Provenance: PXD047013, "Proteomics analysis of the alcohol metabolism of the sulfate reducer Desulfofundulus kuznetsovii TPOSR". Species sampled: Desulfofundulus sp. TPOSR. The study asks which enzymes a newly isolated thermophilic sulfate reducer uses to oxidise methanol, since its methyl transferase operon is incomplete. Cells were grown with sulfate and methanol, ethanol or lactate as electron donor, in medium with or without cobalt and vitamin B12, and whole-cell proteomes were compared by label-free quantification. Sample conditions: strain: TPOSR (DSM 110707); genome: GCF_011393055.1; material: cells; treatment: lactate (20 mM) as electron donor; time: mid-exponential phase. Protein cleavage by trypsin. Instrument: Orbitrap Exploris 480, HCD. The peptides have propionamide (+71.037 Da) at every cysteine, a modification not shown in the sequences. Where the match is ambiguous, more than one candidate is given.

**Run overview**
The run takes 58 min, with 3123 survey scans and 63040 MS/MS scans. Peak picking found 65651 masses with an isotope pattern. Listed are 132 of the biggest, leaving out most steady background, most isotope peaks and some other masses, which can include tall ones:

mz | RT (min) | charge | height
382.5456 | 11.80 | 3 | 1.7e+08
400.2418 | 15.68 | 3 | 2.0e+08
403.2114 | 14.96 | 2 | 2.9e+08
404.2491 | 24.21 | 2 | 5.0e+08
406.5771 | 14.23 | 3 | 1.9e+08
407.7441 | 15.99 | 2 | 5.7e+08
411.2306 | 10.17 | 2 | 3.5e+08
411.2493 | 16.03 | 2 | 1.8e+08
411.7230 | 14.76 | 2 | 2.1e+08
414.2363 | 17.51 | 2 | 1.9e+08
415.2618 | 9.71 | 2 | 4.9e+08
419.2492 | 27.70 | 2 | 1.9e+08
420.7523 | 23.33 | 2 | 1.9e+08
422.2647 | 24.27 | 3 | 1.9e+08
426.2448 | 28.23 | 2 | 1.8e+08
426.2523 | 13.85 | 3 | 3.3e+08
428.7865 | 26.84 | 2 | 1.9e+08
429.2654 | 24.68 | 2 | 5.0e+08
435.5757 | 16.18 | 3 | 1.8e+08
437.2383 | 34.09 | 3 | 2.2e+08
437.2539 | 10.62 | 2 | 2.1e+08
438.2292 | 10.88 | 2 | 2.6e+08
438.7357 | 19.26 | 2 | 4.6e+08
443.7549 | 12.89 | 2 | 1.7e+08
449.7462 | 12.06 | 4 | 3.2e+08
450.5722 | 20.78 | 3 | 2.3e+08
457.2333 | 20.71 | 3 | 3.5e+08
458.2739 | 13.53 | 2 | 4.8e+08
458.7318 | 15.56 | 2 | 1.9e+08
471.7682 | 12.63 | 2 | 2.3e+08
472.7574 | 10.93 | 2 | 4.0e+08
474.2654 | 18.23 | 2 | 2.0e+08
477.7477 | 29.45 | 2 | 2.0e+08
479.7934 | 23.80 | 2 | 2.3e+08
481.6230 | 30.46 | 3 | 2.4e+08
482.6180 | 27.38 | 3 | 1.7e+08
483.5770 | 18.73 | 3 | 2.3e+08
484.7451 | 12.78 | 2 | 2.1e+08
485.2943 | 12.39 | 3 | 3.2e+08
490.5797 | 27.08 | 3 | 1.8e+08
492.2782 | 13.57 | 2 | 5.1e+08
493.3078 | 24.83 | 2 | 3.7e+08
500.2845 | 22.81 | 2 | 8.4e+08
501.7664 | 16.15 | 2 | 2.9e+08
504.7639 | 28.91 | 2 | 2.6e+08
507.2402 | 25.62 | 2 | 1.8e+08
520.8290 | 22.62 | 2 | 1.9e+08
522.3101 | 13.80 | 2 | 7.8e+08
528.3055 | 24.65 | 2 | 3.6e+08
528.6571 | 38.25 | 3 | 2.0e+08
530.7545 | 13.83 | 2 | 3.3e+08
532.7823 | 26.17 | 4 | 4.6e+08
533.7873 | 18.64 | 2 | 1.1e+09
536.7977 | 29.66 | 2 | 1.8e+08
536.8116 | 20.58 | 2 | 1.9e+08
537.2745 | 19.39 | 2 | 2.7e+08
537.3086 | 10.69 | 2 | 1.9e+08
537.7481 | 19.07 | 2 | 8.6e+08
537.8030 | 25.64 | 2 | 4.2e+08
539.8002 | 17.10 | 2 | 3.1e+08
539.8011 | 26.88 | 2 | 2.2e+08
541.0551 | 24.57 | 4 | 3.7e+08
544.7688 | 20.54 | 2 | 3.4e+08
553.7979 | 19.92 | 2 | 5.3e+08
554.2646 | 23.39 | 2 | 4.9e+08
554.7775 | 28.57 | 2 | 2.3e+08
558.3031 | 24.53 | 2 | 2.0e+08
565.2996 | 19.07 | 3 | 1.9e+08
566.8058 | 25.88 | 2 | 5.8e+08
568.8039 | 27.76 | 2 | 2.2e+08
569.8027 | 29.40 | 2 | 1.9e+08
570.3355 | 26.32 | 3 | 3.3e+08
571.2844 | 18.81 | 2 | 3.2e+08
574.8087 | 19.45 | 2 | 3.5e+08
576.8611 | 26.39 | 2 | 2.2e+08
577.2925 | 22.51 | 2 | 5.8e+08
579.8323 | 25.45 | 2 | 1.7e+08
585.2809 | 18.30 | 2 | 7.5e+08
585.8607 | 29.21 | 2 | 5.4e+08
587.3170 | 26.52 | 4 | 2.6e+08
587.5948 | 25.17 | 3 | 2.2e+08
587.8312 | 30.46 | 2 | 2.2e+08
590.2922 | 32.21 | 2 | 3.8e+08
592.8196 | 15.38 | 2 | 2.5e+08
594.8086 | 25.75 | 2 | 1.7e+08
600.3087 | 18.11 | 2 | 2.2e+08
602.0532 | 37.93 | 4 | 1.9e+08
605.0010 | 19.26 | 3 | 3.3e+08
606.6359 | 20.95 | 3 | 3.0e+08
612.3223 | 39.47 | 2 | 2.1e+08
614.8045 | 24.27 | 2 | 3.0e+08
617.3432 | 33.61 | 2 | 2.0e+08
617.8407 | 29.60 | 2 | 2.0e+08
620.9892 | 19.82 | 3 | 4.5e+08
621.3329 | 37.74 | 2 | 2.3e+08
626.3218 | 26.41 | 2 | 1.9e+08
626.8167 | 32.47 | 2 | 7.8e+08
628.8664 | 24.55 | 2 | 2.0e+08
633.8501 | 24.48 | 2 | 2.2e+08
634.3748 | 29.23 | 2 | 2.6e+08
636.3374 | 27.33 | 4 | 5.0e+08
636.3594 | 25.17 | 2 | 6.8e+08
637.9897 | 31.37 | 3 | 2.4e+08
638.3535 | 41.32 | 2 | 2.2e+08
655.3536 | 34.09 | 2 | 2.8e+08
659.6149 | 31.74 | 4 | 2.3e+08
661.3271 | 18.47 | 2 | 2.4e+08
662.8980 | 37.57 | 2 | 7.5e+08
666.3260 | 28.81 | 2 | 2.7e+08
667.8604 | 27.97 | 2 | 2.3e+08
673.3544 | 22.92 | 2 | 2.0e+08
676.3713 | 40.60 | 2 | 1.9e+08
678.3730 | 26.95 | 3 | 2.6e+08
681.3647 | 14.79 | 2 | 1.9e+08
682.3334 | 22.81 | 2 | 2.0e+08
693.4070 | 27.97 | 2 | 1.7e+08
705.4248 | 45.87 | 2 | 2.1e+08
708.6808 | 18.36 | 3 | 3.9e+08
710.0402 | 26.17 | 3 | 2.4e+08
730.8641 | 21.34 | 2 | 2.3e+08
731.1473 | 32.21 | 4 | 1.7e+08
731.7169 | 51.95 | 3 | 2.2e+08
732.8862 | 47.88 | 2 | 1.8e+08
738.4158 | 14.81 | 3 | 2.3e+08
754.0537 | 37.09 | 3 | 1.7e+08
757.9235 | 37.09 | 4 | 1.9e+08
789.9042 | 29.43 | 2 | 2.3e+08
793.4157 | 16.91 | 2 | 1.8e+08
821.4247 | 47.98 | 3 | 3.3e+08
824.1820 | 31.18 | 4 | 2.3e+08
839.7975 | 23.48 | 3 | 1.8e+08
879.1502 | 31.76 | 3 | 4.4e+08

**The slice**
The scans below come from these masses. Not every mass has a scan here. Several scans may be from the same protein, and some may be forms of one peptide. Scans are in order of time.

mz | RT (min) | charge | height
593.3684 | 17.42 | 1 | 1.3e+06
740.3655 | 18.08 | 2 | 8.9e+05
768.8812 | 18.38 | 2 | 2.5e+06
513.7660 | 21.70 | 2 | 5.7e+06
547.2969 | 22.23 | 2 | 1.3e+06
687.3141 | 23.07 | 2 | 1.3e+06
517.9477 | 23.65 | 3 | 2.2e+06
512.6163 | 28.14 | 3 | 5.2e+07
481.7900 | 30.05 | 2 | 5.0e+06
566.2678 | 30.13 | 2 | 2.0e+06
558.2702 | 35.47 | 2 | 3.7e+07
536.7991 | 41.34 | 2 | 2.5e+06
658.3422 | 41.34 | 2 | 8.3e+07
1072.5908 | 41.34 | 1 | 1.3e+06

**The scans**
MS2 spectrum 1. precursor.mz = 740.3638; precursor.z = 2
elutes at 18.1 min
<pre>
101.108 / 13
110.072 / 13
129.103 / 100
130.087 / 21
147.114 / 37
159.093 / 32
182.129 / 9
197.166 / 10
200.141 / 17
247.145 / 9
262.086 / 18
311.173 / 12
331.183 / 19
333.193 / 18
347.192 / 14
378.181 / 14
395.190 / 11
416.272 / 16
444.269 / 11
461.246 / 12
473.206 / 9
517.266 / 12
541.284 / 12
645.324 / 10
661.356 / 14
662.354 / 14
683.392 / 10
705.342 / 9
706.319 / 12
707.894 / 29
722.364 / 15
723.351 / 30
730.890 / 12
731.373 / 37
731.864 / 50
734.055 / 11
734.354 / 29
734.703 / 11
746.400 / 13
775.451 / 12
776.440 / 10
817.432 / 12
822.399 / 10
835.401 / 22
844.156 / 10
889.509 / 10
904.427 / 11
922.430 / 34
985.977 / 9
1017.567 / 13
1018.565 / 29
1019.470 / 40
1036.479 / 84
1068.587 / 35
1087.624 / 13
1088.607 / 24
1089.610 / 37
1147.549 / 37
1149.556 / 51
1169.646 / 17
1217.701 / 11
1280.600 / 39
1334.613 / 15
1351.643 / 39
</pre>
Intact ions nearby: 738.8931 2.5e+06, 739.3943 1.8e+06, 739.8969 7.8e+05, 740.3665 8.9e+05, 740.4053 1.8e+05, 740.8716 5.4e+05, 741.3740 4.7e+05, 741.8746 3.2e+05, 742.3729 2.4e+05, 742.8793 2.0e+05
Labelled peaks: 101.108: a1, 129.103: y1-18, 130.087: y1-17, 147.114: y1, 159.093: imm(W), 182.129: b2-18, 200.141: b2, 331.183: b3, 333.193: y2, 416.272: a4, 444.269: b4, 461.246: y3, 541.284: b5-17, 731.373: precursor-18^2, 731.864: precursor-17^2, 734.354: y6, 746.400: b7, 835.401: y7, 904.427: y8-18, 922.430: y8, 1036.479: y9, 1147.549: b11, 1149.556: y10, 1280.600: y11, 1334.613: y12-17, 1351.643: y12
Possible peptides:
- KAMINSTSADQWK 90%

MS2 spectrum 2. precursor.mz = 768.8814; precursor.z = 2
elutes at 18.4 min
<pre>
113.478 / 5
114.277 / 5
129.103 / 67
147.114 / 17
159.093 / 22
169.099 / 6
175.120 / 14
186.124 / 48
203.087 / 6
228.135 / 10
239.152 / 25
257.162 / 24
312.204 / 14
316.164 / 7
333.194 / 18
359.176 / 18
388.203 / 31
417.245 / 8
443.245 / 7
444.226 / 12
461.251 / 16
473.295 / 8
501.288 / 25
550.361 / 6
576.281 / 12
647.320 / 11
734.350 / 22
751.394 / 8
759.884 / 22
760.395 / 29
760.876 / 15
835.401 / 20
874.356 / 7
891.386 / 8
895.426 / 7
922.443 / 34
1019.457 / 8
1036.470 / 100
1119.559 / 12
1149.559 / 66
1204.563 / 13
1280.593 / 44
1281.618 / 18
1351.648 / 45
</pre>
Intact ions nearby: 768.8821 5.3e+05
Against scan 1, the neutral mass is about 57.04 Da heavier. Shared peaks include scan 1's y3, y6, y7, y8, y9, y10, y11 and y12. Moved by the same mass: scan 1's b11 to 1204.563 (b12 here).
Labelled peaks: 129.103: y1-18, 147.114: y1, 159.093: imm(W), 169.099: b2-17, 186.124: b2, 203.087: internal AM, 228.135: internal IN, 239.152: b3-18, 257.162: b3, 316.164: y2-17, 333.194: y2, 359.176: internal MIN, 388.203: b4, 443.245: y3-18, 444.226: y3-17, 461.251: y3, 473.295: a5, 501.288: b5, 576.281: y4, 647.320: y5, 734.350: y6, 759.884: precursor-18^2, 835.401: y7, 922.443: y8, 1019.457: y9-17, 1036.470: y9, 1149.559: y10, 1204.563: b12, 1280.593: y11, 1351.648: y12
Possible peptides:
- GKAMINSTSADQWK 99%

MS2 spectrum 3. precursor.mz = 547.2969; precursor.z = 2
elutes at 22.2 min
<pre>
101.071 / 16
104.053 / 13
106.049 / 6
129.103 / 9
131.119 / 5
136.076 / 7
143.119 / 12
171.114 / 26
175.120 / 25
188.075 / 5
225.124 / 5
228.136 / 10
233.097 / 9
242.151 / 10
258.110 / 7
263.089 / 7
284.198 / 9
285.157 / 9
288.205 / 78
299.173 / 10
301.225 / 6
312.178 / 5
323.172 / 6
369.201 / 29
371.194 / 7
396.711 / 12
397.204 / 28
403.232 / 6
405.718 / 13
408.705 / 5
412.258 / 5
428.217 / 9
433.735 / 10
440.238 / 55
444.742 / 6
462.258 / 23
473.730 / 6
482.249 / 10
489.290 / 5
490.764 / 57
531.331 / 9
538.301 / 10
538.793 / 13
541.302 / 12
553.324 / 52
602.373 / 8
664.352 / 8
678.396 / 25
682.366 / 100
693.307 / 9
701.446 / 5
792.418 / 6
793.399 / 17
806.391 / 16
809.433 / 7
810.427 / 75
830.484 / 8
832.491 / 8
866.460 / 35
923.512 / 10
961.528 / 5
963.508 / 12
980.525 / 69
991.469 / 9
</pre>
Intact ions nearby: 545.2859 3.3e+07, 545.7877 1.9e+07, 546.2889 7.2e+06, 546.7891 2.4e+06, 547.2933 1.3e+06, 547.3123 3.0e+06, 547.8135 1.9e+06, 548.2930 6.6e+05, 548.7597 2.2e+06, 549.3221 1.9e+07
Labelled peaks: 104.053: imm(M), 175.120: y1, 228.136: b2, 285.157: b3, 288.205: y2, 396.711: y6-17^2, 403.232: y3, 433.735: y7^2, 531.331: y4, 678.396: y5, 792.418: y6-17, 806.391: b7, 809.433: y6, 866.460: y7
Possible peptides:
- INGMFKDIR 99%
Likely co-fragmented peptide: IGLQELAGHR [z=2] - 171.114: b2, 284.198: b3, 312.178: y2, 369.201: y3, 412.258: b4, 440.238: y4, 541.302: b5, 553.324: y5, 682.366: y6, 810.427: y7, 923.512: y8

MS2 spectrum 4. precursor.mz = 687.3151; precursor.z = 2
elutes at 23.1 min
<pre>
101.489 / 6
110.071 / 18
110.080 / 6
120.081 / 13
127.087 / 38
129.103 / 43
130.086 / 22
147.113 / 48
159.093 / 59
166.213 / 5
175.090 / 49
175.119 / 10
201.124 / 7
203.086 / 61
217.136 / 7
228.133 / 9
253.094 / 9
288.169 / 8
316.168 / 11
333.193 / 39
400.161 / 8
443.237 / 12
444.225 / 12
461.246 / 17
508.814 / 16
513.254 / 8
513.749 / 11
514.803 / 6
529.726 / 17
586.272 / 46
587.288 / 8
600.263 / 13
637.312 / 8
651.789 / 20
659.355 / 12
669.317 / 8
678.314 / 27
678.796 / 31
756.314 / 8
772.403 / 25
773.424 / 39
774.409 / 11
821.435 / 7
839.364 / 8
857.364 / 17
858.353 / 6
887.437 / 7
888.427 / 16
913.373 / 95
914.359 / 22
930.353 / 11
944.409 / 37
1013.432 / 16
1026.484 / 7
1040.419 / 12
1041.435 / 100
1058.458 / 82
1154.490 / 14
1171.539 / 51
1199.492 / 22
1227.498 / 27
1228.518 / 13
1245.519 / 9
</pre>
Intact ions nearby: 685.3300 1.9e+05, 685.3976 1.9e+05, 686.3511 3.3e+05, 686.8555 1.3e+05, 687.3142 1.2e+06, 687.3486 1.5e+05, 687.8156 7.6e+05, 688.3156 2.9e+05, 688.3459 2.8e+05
Relative to scan 1, this peptide measures about 106.10 Da lighter. Shared peaks include scan 1's y1, y2 and y3. Shifted by that mass: scan 1's b11 to 1041.435 (b10 here).
Labelled peaks: 129.103: y1-18, 130.086: y1-17, 147.113: y1, 159.093: imm(W), 175.090: a2, 203.086: b2, 228.133: internal IN, 288.169: a3, 316.168: b3, 333.193: y2, 443.237: y3-18, 444.225: y3-17, 461.246: y3, 529.726: y9^2, 586.272: y10^2, 651.789: y11^2, 678.314: precursor-18^2, 678.796: precursor-17^2, 756.314: y6, 839.364: y7-18, 857.364: y7, 913.373: b9, 944.409: y8, 1013.432: a10, 1041.435: b10, 1058.458: y9, 1154.490: y10-17, 1171.539: y10, 1227.498: b11
Possible peptides:
- AMINSTSADQWK + a sodium ion in place of a proton (+21.982 Da) (site open) 90%

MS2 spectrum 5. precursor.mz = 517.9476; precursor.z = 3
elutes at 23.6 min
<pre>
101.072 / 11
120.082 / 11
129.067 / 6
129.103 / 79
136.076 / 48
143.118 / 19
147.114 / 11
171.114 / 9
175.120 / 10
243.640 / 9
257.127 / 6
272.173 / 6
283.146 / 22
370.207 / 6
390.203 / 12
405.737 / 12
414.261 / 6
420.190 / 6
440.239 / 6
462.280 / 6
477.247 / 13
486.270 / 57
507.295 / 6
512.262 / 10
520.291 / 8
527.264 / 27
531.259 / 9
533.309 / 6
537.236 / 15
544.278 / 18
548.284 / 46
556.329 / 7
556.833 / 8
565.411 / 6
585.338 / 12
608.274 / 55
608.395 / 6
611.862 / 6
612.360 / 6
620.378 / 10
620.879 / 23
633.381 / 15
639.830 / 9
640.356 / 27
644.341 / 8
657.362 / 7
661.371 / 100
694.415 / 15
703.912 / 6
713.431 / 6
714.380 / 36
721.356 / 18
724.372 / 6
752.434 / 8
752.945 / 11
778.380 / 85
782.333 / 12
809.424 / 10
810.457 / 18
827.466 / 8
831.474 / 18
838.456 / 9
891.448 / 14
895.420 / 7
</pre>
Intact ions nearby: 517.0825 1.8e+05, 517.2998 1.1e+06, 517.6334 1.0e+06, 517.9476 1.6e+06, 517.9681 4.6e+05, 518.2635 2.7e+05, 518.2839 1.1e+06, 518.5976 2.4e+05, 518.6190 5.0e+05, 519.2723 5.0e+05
Labelled peaks: 129.103: y1-18, 136.076: imm(Y), 143.118: internal IG-28, 147.114: y1, 171.114: internal IG, 257.127: internal NAA, 370.207: internal NAAI, 390.203: y3, 420.190: internal YNAA, 477.247: b4, 520.291: a5, 531.259: b5-17, 537.236: y4, 544.278: y5-64, 548.284: b5, 608.274: y5, 644.341: b6-17, 657.362: y6-64, 661.371: b6, 714.380: y7-64, 721.356: y6, 778.380: y7, 827.466: y8-64, 831.474: b8
Possible peptides:
- KYNAAIIGLAM[Oxidation]NEK 99%
Likely co-fragmented peptide: YFKVGEIKVPGGQK [z=3] - 486.270: y5, 585.338: y6, 713.431: y7, 724.372: b6

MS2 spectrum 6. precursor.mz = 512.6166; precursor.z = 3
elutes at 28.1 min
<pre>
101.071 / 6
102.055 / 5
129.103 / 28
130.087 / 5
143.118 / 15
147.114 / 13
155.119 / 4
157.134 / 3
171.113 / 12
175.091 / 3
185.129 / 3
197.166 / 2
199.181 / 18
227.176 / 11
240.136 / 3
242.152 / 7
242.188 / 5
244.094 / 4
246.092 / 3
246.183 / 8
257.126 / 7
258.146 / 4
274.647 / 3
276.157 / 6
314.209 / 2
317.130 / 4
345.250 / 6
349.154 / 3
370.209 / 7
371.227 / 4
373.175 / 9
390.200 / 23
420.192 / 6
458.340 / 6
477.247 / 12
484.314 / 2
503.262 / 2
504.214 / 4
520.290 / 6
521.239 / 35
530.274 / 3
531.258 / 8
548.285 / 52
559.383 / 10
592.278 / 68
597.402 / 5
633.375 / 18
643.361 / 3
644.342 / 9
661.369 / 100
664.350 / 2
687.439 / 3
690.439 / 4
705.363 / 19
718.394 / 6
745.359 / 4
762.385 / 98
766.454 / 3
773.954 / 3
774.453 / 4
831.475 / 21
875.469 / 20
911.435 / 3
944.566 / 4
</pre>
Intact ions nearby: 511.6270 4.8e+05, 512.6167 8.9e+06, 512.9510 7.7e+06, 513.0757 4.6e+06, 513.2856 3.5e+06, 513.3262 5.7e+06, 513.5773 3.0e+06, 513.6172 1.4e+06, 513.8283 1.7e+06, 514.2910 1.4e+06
Relative to scan 5, this peptide measures about 15.99 Da lighter. The peaks in common include scan 5's b4, b5, b6, b8, y1 and y3. Moved by the same mass: that scan's y4 to 521.239, y5 to 592.278, y6 to 705.363, y7 to 762.385.
Labelled peaks: 102.055: imm(E), 129.103: y1-18, 130.087: y1-17, 143.118: internal IG-28, 147.114: y1, 157.134: internal AI-28, 171.113: internal IG, 185.129: internal AI, 242.152: internal GLA, 244.094: internal NE, 246.092: internal MN, 257.126: internal NAA, 258.146: y2-18, 274.647: b5^2, 276.157: y2, 317.130: internal AMN, 349.154: internal YNA, 370.209: internal NAAI, 373.175: y3-17, 390.200: y3, 420.192: internal YNAA, 477.247: b4, 504.214: y4-17, 520.290: a5, 521.239: y4, 530.274: b5-18, 531.258: b5-17, 548.285: b5, 592.278: y5, 633.375: a6, 643.361: b6-18, 644.342: b6-17, 661.369: b6, 705.363: y6, 745.359: y7-17, 762.385: y7, 774.453: b7, 831.475: b8, 875.469: y8, 944.566: b9
Possible peptides:
- KYNAAIIGLAMNEK 99%
Likely co-fragmented peptide: ILLKEPIKQLGEQTLVVK [z=4] - 227.176: b2, 246.183: y2, 345.250: y3, 559.383: y5, 597.402: b5, 687.439: y6

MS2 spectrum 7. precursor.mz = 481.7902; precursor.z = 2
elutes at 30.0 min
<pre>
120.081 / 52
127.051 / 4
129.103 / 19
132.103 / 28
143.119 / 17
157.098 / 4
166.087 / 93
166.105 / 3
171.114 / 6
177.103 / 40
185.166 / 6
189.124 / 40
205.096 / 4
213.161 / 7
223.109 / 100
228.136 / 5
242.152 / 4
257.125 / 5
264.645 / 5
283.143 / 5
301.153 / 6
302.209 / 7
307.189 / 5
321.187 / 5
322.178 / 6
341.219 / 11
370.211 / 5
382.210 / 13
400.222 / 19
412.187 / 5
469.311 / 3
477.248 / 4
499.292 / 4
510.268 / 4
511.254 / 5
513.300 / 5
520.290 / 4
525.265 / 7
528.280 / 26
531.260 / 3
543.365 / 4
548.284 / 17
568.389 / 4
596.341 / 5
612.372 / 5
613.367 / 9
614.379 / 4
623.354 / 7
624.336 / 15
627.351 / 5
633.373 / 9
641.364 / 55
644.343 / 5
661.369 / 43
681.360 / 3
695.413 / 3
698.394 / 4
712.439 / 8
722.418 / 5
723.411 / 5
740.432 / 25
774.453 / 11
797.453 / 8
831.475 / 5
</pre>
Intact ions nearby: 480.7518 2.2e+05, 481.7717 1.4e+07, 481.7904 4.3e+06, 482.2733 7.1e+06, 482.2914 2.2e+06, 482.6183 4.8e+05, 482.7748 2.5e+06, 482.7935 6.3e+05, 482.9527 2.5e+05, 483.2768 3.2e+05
Compared with scan 6, this peptide measures about 573.26 Da lighter. Shared peaks include that scan's b4, b5, b6, b7 and b8. Shifted by that mass: that scan's y6 to 132.103 (y1 here), y7 to 189.124 (y2 here), y8 to 302.209 (y3 here).
Labelled peaks: 132.103: y1, 171.114: y2-18, 189.124: y2, 302.209: y3, 477.248: b4, 520.290: a5, 531.260: b5-17, 548.284: b5, 633.373: a6, 644.343: b6-17, 661.369: b6, 774.453: b7, 831.475: b8
Possible peptides:
- KYNAAIIGL 99%

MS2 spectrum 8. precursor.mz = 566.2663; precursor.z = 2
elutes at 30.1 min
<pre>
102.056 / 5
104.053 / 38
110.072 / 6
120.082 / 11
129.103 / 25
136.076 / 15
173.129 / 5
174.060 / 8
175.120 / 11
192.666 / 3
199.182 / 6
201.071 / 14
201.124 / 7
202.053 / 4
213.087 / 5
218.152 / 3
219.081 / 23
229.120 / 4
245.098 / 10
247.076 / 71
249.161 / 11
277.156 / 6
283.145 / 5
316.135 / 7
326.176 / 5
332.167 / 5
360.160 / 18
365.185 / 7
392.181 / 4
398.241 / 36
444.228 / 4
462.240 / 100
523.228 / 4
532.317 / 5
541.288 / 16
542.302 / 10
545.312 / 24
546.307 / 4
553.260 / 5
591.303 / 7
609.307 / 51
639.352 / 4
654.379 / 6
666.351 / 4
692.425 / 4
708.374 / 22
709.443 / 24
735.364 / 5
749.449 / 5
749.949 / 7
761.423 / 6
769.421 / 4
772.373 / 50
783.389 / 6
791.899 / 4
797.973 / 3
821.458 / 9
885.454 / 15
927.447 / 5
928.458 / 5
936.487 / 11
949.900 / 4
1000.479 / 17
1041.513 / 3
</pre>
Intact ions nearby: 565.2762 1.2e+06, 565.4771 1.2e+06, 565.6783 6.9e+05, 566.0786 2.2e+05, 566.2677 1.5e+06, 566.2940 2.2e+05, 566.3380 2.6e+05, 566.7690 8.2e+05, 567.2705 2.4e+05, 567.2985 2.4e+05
Labelled peaks: 104.053: imm(M), 120.082: imm(F), 129.103: y1-18, 136.076: imm(Y), 201.124: y2-17, 218.152: y2, 219.081: a2, 229.120: internal DI, 245.098: internal PM[Oxidation], 247.076: b2, 249.161: internal IY-28, 277.156: internal IY, 316.135: internal PM[Oxidation]A, 332.167: a3, 360.160: b3, 365.185: y3, 392.181: internal DIY, 398.241: y4-64, 444.228: y4-18, 462.240: y4, 523.228: b4, 545.312: y5-64, 609.307: y5, 708.374: y6-64, 772.373: y6, 821.458: y7-64, 885.454: y7, 936.487: y8-64, 1000.479: y8
Possible peptides:
- MDIYFPM[Oxidation]AK 99%

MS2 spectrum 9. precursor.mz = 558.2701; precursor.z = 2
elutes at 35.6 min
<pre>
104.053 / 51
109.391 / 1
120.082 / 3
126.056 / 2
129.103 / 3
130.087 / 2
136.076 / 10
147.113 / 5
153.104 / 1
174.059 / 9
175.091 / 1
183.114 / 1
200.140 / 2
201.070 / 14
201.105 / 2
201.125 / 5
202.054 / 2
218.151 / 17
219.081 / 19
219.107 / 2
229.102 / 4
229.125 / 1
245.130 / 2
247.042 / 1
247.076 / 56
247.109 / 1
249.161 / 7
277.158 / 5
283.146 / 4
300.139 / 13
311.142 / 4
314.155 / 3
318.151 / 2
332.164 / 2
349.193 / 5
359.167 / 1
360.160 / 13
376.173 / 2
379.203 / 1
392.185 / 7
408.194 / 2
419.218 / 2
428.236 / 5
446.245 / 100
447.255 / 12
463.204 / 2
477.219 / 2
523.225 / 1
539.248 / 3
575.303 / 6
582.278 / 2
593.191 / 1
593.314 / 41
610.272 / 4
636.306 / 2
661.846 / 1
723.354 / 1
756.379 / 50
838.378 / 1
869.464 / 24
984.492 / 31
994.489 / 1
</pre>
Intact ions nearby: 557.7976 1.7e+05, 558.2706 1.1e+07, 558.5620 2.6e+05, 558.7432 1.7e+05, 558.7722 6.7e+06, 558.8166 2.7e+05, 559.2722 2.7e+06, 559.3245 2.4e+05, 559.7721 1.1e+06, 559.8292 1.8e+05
Relative to scan 8, this peptide measures about 15.99 Da lighter. The peaks in common include that scan's b2, b3, b4 and y2. Moved by the same mass: that scan's y3 to 349.193, y4 to 446.245, y5 to 593.314, y6 to 756.379, y7 to 869.464.
Labelled peaks: 104.053: imm(M), 120.082: imm(F), 129.103: y1-18, 130.087: y1-17, 136.076: imm(Y), 147.113: y1, 200.140: y2-18, 201.105: internal PM-28, 201.125: y2-17, 218.151: y2, 219.081: a2, 229.102: internal PM, 245.130: internal FP, 247.076: b2, 249.161: internal IY-28, 277.158: internal IY, 283.146: internal YF-28, 300.139: internal PMA, 311.142: internal YF, 332.164: a3, 349.193: y3, 360.160: b3, 376.173: internal FPM, 392.185: internal DIY, 408.194: internal YFP, 428.236: y4-18, 446.245: y4, 523.225: b4, 593.314: y5, 756.379: y6, 869.464: y7, 984.492: y8
Possible peptides:
- MDIYFPMAK 99%

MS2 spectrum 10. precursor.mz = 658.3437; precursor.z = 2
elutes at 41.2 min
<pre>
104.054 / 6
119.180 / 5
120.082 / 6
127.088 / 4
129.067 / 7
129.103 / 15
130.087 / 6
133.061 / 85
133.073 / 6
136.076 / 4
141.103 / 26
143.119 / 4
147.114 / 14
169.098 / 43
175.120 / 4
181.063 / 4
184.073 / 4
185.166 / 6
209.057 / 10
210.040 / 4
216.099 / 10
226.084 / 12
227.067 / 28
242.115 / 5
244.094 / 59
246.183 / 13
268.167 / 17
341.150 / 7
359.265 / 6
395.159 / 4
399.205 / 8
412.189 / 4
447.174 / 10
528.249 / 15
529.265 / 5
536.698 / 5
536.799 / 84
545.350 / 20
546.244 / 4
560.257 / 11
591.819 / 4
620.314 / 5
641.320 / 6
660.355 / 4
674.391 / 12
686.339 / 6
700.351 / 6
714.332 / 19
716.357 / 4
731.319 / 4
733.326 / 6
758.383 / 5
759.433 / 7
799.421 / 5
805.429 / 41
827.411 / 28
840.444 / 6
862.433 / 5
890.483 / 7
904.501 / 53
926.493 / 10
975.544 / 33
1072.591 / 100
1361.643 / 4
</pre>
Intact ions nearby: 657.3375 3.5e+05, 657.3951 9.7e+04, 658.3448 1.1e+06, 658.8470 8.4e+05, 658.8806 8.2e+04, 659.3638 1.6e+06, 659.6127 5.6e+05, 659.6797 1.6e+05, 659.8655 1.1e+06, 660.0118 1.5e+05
Labelled peaks: 104.054: imm(M), 129.103: y1-18, 130.087: y1-17, 141.103: internal PA-28, 147.114: y1, 169.098: internal PA, 216.099: a2, 226.084: b2-18, 227.067: b2-17, 244.094: b2, 246.183: y2, 268.167: internal PAV, 341.150: b3, 359.265: y3, 395.159: b4-17, 399.205: internal PAVM, 412.189: b4, 447.174: internal MEW, 528.249: internal PAVME, 536.799: y9^2, 545.350: y4, 546.244: internal VMEW, 560.257: internal MEWL, 591.819: y10-18^2, 674.391: y5, 714.332: internal PAVMEW, 805.429: y6, 904.501: y7, 975.544: y8, 1072.591: y9
Possible peptides:
- DQPAVMEWLVK 99%

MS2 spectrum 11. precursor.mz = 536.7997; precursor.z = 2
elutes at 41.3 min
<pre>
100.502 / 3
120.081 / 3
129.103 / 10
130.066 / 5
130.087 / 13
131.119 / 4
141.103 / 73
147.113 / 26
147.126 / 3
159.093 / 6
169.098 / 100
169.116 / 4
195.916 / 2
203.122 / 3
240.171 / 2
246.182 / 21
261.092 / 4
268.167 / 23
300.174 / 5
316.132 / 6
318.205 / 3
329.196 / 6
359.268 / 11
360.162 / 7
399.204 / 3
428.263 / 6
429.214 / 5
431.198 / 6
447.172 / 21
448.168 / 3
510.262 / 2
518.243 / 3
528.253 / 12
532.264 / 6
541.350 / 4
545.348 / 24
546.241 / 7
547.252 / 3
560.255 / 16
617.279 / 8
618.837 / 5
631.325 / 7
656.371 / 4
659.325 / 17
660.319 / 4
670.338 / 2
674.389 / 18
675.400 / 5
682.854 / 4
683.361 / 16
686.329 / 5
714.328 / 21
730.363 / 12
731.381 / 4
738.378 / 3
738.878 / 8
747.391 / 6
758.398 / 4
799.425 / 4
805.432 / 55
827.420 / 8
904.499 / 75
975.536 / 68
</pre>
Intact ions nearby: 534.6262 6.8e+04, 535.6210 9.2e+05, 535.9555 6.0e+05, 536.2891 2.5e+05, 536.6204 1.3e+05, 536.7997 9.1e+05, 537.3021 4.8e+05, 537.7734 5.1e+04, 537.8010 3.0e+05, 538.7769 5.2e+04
Relative to scan 10, the neutral mass is about 243.09 Da lighter. The two peak together, so the shorter may have broken off the longer in the ion source. Recurring here: that scan's y1, y2, y3, y4, y5, y6, y7 and y8. Shifted by that mass: scan 10's b4 to 169.098 (b2 here).
Labelled peaks: 129.103: y1-18, 130.087: y1-17, 141.103: a2, 147.113: y1, 159.093: imm(W), 169.098: b2, 240.171: a3, 246.182: y2, 261.092: internal ME, 268.167: b3, 300.174: internal WL, 316.132: internal EW, 359.268: y3, 360.162: internal VME, 399.204: b4, 429.214: internal EWL, 431.198: internal AVME, 447.172: internal MEW, 528.253: b5, 545.348: y4, 546.241: internal VMEW, 560.255: internal MEWL, 674.389: y5, 714.328: b6, 799.425: a7, 805.432: y6, 827.420: b7, 904.499: y7, 975.536: y8
Possible peptides:
- PAVMEWLVK 99%

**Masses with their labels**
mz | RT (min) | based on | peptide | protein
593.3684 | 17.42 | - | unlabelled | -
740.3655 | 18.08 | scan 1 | KAMINSTSADQWK | Methyltetrahydrofolate--corrinoid methyltransferase (A0A6N7ISZ0)
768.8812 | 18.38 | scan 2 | GKAMINSTSADQWK | Methyltetrahydrofolate--corrinoid methyltransferase (A0A6N7ISZ0)
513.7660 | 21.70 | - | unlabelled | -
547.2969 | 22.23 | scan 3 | INGMFKDIR | Methyltetrahydrofolate--corrinoid methyltransferase (A0A6N7ISZ0)
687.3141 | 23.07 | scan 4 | AMINSTSADQWK, carrying a sodium ion in place of a proton (+21.982 Da) at an undetermined site | Methyltetrahydrofolate--corrinoid methyltransferase (A0A6N7ISZ0)
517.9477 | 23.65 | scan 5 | KYNAAIIGLAM[Oxidation]NEK | Methyltetrahydrofolate--corrinoid methyltransferase (A0A6N7ISZ0)
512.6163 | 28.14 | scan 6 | KYNAAIIGLAMNEK | Methyltetrahydrofolate--corrinoid methyltransferase (A0A6N7ISZ0)
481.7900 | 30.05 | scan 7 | KYNAAIIGL | Methyltetrahydrofolate--corrinoid methyltransferase (A0A6N7ISZ0)
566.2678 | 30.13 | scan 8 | MDIYFPM[Oxidation]AK | Methyltetrahydrofolate--corrinoid methyltransferase (A0A6N7ISZ0)
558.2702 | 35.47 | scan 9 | MDIYFPMAK | Methyltetrahydrofolate--corrinoid methyltransferase (A0A6N7ISZ0)
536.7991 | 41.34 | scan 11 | PAVMEWLVK | Methyltetrahydrofolate--corrinoid methyltransferase (A0A6N7ISZ0)
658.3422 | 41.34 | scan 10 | DQPAVMEWLVK | Methyltetrahydrofolate--corrinoid methyltransferase (A0A6N7ISZ0)
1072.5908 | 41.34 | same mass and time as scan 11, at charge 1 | PAVMEWLVK | Methyltetrahydrofolate--corrinoid methyltransferase (A0A6N7ISZ0)

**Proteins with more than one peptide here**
- Scans 1, 2, 3, 4, 5, 6, 7, 8, 9, 10 and 11: 9 peptides of Methyltetrahydrofolate--corrinoid methyltransferase (GFC01_12460, A0A6N7ISZ0, Desulfofundulus thermobenzoicus). These scans cover residues 8-16, 54-64 and 93-129 of its 264 residues.